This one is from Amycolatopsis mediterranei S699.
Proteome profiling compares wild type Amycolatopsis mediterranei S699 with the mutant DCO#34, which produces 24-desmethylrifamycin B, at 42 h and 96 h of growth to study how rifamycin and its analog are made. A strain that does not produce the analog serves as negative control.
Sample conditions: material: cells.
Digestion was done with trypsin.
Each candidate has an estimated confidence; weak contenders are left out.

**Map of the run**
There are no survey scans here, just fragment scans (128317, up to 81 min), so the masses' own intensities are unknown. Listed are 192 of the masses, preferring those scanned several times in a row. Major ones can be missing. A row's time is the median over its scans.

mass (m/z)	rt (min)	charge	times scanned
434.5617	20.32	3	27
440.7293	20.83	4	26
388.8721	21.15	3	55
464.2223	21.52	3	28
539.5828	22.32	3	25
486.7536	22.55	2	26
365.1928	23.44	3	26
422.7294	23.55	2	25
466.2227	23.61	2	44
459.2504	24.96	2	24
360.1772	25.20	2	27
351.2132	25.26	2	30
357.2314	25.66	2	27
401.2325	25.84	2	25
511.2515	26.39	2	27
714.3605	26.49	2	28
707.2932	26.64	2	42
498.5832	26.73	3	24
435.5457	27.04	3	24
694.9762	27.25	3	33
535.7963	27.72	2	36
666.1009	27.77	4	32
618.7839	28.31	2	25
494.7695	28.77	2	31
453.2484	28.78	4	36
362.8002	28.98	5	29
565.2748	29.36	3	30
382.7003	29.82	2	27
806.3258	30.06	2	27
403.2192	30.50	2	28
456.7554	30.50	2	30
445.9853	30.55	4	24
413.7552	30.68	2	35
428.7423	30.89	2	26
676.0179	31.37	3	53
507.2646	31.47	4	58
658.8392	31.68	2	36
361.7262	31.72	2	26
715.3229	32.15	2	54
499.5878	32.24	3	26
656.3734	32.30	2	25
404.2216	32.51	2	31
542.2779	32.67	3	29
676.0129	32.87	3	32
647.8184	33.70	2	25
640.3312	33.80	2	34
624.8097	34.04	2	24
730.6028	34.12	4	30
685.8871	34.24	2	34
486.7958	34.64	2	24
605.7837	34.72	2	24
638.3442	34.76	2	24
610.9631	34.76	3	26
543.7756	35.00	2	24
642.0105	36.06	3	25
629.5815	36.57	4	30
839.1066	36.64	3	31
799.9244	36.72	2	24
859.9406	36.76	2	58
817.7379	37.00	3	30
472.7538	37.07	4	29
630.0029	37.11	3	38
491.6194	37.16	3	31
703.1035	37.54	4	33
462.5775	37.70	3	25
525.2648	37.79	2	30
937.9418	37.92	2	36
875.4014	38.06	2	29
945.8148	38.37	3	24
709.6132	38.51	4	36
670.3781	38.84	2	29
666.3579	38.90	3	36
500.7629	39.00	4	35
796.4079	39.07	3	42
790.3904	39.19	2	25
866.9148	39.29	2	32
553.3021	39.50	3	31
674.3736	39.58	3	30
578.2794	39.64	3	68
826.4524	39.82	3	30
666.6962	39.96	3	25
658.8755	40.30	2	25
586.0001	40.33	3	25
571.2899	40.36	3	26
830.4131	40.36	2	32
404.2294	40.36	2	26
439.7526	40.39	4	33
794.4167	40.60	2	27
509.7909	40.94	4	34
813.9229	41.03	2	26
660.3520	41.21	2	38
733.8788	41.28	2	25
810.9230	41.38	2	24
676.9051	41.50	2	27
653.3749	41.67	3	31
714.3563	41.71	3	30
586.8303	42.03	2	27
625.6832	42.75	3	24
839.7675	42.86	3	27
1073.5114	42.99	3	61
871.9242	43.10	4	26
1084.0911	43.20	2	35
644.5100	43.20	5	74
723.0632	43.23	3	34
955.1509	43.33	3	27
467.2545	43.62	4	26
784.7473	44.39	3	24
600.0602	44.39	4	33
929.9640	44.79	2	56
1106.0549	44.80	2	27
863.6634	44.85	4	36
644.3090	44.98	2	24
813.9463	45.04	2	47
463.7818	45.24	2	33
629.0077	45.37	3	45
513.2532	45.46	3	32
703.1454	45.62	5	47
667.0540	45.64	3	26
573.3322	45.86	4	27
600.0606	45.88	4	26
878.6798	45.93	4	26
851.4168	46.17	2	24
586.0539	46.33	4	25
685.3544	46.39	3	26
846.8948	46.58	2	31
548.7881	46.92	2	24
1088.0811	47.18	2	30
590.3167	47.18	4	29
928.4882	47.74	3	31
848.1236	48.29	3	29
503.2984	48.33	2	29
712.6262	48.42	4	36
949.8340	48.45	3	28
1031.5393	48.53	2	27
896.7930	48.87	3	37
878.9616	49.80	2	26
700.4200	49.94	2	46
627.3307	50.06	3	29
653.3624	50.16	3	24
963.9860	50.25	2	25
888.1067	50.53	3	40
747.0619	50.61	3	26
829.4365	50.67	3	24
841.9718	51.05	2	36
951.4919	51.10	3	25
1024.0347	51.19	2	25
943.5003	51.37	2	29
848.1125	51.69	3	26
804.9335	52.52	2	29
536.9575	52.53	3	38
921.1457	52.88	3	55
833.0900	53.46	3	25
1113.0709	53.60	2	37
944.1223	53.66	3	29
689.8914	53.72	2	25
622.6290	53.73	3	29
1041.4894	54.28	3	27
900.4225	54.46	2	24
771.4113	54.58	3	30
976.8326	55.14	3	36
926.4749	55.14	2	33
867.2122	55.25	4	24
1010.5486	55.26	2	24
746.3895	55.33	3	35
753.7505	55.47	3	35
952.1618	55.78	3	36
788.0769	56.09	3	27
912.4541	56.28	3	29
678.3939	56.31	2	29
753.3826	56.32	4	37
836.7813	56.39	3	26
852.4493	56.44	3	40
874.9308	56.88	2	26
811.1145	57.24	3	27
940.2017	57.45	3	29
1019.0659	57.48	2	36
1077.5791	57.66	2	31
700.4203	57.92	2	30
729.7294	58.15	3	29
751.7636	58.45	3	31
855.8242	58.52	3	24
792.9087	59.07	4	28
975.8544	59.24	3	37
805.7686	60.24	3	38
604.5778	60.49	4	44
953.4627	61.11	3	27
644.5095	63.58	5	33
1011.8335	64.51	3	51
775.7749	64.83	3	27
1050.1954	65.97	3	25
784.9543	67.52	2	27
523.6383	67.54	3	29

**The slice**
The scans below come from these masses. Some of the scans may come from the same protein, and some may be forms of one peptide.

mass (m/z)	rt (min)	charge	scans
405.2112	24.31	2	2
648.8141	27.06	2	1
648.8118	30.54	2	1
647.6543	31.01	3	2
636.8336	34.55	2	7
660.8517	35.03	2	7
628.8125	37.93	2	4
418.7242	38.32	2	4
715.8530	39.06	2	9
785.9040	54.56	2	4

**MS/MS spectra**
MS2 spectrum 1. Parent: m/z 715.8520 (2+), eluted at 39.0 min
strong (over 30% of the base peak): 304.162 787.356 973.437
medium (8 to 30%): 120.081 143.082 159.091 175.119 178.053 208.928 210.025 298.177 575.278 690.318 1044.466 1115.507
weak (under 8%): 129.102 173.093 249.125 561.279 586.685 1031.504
Candidates:
1. LTTAAWPDGVDER: 0.99
Source protein: Leucine--tRNA ligase (leuS, A0A9R0P7W3)
What each peak is:
787.356: y7
973.437: y8
304.162: y2
575.278: y5
1044.466: y9
159.091: immonium W
298.177: b3-H2O
175.119: y1
1115.507: y10
143.082: AA internal
173.093: TA internal

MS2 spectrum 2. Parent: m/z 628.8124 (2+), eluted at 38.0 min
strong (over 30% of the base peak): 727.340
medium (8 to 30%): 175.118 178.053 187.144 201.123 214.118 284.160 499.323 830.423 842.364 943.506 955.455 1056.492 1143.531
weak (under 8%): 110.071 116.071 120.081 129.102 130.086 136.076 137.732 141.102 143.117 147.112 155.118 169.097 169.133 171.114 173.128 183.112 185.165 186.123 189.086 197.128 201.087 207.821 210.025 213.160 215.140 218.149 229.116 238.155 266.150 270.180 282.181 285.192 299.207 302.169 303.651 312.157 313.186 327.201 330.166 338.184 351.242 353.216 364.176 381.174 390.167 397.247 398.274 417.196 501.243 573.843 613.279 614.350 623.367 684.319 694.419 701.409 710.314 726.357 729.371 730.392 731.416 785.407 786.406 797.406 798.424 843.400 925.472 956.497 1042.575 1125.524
Candidates:
1. ISTIDPEYYR: 0.99
Source protein: Leucine--tRNA ligase (leuS, A0A9R0P7W3)
What each peak is:
727.340: y5
842.364: y6
284.160: b3-H2O
187.144: TI-CO internal
1143.531: y9
1056.492: y8
201.123: b2
175.118: y1
955.455: y7
364.176: y5²⁺
173.128: a2
215.140: TI internal
183.112: b2-H2O
501.243: y3
197.128: TI-H2O internal
136.076: immonium Y
330.166: TID internal
417.196: STID internal
312.157: TID-H2O internal
189.086: ST internal
397.247: b4-H2O
390.167: PEY internal
302.169: b3
710.314: y5-NH3
1125.524: y9-H2O
229.116: ID internal
338.184: y2
Looks chimeric with: GGVVLTDDPALAK/2 at m/z 628.35, with y1 147.112, b3 214.118, y2 218.149, b4 313.186, y5 499.323, y6 614.350, y7 729.371, y8 830.423, y9 943.506, y10 1042.575

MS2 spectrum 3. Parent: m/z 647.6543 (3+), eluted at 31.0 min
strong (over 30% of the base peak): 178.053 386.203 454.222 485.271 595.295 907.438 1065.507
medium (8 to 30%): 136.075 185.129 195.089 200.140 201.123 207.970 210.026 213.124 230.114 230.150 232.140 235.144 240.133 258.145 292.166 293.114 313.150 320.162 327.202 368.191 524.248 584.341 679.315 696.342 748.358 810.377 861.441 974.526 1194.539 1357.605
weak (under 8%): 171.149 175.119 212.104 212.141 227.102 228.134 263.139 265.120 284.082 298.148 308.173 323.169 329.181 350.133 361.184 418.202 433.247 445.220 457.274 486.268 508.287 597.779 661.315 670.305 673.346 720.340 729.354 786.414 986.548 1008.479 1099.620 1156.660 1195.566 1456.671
Candidates:
1. NLRQWM(+15.99)MRITAYADR: 0.15
2. NLRQWMM(+15.99)RITAYADR: 0.10
Positional isomers that this scan does not fully resolve.
Source protein: Leucine--tRNA ligase (leuS, A0A9R0P7W3), if the peptide is right
What each peak is, taking the likeliest candidate:
595.295: y5
136.075: immonium Y
679.315: y6-NH3
696.342: y6
200.140: a2
524.248: y4
361.184: y3
228.134: b2
175.119: y1
298.148: y5²⁺

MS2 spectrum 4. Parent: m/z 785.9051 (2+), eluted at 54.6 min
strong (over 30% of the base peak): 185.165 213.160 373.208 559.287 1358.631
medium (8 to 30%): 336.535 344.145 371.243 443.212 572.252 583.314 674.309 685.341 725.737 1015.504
Candidates:
1. LVDDLDLLDWPEK: 0.99
Source protein: Leucine--tRNA ligase (leuS, A0A9R0P7W3)
What each peak is:
185.165: a2
373.208: y3
1358.631: y11
213.160: b2
559.287: y4
674.309: y5
1015.504: y8
344.145: DDL internal
443.212: b4

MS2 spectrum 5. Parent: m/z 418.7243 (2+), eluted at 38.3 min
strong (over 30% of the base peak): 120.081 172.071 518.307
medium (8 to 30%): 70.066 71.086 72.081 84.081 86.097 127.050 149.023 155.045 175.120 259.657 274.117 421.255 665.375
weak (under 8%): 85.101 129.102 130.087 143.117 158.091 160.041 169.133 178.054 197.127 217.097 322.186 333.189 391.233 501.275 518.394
Candidates:
1. GNFPVFR: 0.99
Source protein: Leucine--tRNA ligase (leuS, A0A9R0P7W3)
What each peak is:
518.307: y4
120.081: immonium F
172.071: b2
259.657: y4²⁺
70.066: immonium P
175.120: y1
421.255: y3
72.081: immonium V
155.045: b2-NH3
665.375: y5
322.186: y2
169.133: PV-CO internal
197.127: PV internal
501.275: y4-NH3
333.189: y5²⁺
158.091: y1-NH3

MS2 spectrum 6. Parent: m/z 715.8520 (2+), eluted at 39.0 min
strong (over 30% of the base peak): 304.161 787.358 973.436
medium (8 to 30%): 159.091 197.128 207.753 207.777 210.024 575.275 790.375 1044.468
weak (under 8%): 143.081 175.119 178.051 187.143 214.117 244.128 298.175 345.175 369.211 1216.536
Same precursor as scan 1 and at about the same time. Recurring here: scan 1's y1, y2, y5, y7, y8 and y9.
Candidates:
1. LTTAAWPDGVDER: 0.99
Source protein: Leucine--tRNA ligase (leuS, A0A9R0P7W3)
What each peak is:
787.358: y7
973.436: y8
304.161: y2
1044.468: y9
575.275: y5
159.091: immonium W
197.128: b2-H2O
369.211: b4-H2O
175.119: y1
143.081: AA internal
298.175: b3-H2O
187.143: a2
1216.536: y11
345.175: TTAA internal
244.128: TAA internal

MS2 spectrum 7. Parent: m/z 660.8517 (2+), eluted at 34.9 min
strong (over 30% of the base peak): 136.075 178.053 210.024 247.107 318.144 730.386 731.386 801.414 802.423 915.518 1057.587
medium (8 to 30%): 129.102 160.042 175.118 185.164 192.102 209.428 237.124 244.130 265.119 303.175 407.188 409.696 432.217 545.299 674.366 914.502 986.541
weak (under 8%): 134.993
Candidates:
1. YTAALAGQIEQR: 0.99
Source protein: Leucine--tRNA ligase (leuS, A0A9R0P7W3)
What each peak is:
801.414: y7
730.386: y6
318.144: b3-H2O
136.075: immonium Y
247.107: b2-H2O
244.130: TAA internal
914.502: y8
407.188: b4
303.175: y2
265.119: b2
237.124: a2
432.217: y3
175.118: y1
545.299: y4

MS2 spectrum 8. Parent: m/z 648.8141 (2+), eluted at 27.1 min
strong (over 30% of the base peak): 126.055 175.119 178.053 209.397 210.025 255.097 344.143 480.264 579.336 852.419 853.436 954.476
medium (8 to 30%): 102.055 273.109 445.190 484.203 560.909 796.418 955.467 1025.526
Candidates:
1. (+42.01)-TEATGTDVPAHR: 0.99
Source protein: Leucine--tRNA ligase (leuS, A0A9R0P7W3)
What each peak is:
255.097: b2-H2O
480.264: y4
344.143: b3
852.419: y8
579.336: y5
175.119: y1
273.109: b2
102.055: immonium E
445.190: b4
484.203: b5-H2O

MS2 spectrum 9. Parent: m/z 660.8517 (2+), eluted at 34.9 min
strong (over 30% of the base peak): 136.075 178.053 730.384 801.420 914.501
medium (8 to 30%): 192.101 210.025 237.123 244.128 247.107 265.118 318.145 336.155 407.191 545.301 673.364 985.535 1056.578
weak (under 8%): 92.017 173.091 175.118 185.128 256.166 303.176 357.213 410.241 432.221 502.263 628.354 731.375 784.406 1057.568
The same precursor as scan 7 and at about the same time. The peaks in common include scan 7's b4, y1, y2, y3, y4, y6, y7 and y8.
Candidates:
1. YTAALAGQIEQR: 0.99
Source protein: Leucine--tRNA ligase (leuS, A0A9R0P7W3)
What each peak is:
801.420: y7
730.384: y6
914.501: y8
136.075: immonium Y
318.145: b3-H2O
1056.578: y10
247.107: b2-H2O
985.535: y9
237.123: a2
407.191: b4
336.155: b3
244.128: TAA internal
265.118: b2
545.301: y4
673.364: y5
303.176: y2
256.166: AAL internal
175.118: y1
185.128: AL internal
502.263: b5-H2O
357.213: TAAL internal
432.221: y3
173.091: TA internal

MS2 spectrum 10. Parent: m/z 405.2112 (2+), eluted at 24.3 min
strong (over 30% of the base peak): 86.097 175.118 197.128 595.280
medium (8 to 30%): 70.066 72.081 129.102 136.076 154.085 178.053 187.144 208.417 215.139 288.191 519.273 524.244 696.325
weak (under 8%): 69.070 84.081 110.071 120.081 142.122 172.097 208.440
Candidates:
1. ITAYADR: 0.85
Source protein: Leucine--tRNA ligase (leuS, A0A9R0P7W3)
What each peak is:
86.097: immonium L/I
595.280: y5
197.128: b2-H2O
175.118: y1
187.144: a2
696.325: y6
524.244: y4
215.139: b2
136.076: immonium Y

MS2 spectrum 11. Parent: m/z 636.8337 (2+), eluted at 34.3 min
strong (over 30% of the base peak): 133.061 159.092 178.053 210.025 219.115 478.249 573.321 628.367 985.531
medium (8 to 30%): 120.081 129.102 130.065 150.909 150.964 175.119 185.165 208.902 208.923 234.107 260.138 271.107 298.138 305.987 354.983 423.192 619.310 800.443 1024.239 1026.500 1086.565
Candidates:
1. WTGGAATPAEAIK: 0.90
Source protein: Leucine--tRNA ligase (leuS, A0A9R0P7W3)
What each peak is:
159.092: immonium W
985.531: y11
628.367: y6
1086.565: y12
129.102: y1-H2O
800.443: y8
260.138: a2
298.138: PAE internal

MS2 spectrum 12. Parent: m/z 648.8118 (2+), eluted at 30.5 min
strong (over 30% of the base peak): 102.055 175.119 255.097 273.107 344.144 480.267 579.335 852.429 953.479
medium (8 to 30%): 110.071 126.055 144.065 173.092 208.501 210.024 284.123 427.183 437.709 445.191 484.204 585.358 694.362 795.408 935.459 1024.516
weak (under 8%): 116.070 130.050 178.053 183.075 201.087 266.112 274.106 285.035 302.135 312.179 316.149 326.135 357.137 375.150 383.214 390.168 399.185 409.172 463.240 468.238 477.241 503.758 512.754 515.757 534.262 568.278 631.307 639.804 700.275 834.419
The same precursor as scan 8, but 3 min later. Shared peaks include that scan's b2, b3, b4, y1, y4, y5 and y8.
Candidates:
1. (+42.01)-TEATGTDVPAHR: 0.99
Source protein: Leucine--tRNA ligase (leuS, A0A9R0P7W3)
What each peak is:
255.097: b2-H2O
480.267: y4
852.429: y8
579.335: y5
953.479: y9
344.144: b3
273.107: b2
175.119: y1
102.055: immonium E
694.362: y6
795.408: y7
445.191: b4
1024.516: y10
484.204: b5-H2O
110.071: immonium H
427.183: b4-H2O
144.065: b1
173.092: AT internal
935.459: y9-H2O
284.123: EAT-H2O internal
477.241: y9²⁺
383.214: y3
463.240: y4-NH3
468.238: y9-H2O²⁺
316.149: a3
312.179: y2
639.804: parent-H2O²⁺
201.087: EA internal
834.419: y8-H2O
302.135: EAT internal
375.150: TGTD internal
700.275: b7-H2O
326.135: b3-H2O
568.278: y11-H2O²⁺
116.070: a1
183.075: EA-H2O internal
503.758: y10-H2O²⁺

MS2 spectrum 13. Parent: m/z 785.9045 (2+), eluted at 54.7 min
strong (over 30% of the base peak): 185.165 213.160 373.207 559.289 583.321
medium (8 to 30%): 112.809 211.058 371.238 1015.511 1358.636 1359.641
The same precursor as scan 4 and at about the same time. Shared peaks include that scan's b2, y3, y4, y8 and y11.
Candidates:
1. LVDDLDLLDWPEK: 0.90
Source protein: Leucine--tRNA ligase (leuS, A0A9R0P7W3)
What each peak is:
185.165: a2
373.207: y3
213.160: b2
559.289: y4
1359.641: y11+i
1358.636: y11
1015.511: y8

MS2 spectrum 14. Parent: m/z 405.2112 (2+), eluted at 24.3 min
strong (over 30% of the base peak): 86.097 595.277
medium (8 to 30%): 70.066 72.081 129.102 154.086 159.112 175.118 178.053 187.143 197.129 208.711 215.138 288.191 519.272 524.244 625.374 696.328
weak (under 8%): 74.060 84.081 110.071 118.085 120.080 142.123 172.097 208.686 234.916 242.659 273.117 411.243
The same precursor as scan 10 and at about the same time. Recurring here: scan 10's b2, y1, y4, y5 and y6.
Candidates:
1. ITAYADR: 0.80
Source protein: Leucine--tRNA ligase (leuS, A0A9R0P7W3), if the peptide is right
What each peak is:
86.097: immonium L/I
595.277: y5
175.118: y1
197.129: b2-H2O
187.143: a2
524.244: y4
696.328: y6
215.138: b2
74.060: immonium T
273.117: y2-NH3

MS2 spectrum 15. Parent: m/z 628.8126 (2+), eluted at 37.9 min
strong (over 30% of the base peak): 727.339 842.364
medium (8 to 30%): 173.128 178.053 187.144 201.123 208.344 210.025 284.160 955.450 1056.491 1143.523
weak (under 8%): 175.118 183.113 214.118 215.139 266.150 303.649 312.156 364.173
Same precursor as scan 2 and at about the same time. Recurring here: that scan's b2, y1, y5, y5²⁺, y6, y7, y8 and y9.
Candidates:
1. ISTIDPEYYR: 0.99
Source protein: Leucine--tRNA ligase (leuS, A0A9R0P7W3)
What each peak is:
727.339: y5
842.364: y6
284.160: b3-H2O
1143.523: y9
187.144: TI-CO internal
173.128: a2
1056.491: y8
201.123: b2
955.450: y7
364.173: y5²⁺
183.113: b2-H2O
215.139: TI internal
175.118: y1

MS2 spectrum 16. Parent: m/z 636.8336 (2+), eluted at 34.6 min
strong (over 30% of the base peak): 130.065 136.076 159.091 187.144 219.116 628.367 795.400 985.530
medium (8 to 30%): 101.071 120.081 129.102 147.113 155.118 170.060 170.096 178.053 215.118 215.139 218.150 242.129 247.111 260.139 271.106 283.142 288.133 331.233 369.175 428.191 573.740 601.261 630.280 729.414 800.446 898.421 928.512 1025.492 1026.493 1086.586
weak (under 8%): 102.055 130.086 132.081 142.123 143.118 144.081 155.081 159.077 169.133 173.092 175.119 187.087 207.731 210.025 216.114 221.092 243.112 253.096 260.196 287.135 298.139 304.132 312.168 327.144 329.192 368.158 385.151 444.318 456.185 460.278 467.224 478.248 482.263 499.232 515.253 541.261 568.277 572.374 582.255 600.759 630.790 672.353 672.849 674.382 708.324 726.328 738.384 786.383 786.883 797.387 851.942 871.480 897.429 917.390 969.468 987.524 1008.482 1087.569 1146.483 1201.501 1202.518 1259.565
The same precursor as scan 11 and at about the same time. Shared peaks include scan 11's y6, y8, y11 and y12.
Candidates:
1. WTGGAATPAEAIK: 0.99
Source protein: Leucine--tRNA ligase (leuS, A0A9R0P7W3)
What each peak is:
159.091: immonium W
985.530: y11
628.367: y6
129.102: y1-H2O
1086.586: y12
800.446: y8
260.139: a2
147.113: y1
729.414: y7
369.175: PAEA internal
288.133: b2
928.512: y10
331.233: y3
298.139: PAE internal
130.086: y1-NH3
871.480: y9
482.263: PAEAI internal
460.278: y4
327.144: b3-H2O
102.055: immonium E
287.135: TGGA internal
260.196: y2
Looks chimeric with: M(+15.99)VGATTLDEYR/2 at m/z 636.30, with y1 175.119, b2 247.111, b3 304.132, y3 467.224, y4 582.255, y7 897.429, y9 1025.492

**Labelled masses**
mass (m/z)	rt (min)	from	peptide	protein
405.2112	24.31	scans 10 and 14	ITAYADR	leuS
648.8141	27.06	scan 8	(+42.01)-TEATGTDVPAHR	leuS
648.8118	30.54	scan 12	(+42.01)-TEATGTDVPAHR	leuS
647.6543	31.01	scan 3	NLRQWM(+15.99)MRITAYADR (only a guess)	leuS, if the peptide is right
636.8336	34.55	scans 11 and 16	WTGGAATPAEAIK	leuS
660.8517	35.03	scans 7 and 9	YTAALAGQIEQR	leuS
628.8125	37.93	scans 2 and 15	ISTIDPEYYR	leuS
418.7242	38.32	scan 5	GNFPVFR	leuS
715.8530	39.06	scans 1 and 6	LTTAAWPDGVDER	leuS
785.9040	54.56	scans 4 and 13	LVDDLDLLDWPEK	leuS

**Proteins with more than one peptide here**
- Scans 1, 2, 4, 5, 6, 7, 8, 9, 10, 11, 12, 13, 15 and 16: 8 peptides of Leucine--tRNA ligase (leuS, A0A9R0P7W3). These scans cover residues 2-25, 148-157, 250-256, 266-285 and 339-364 of its 946 residues. Scans 3 and 14 may belong here too.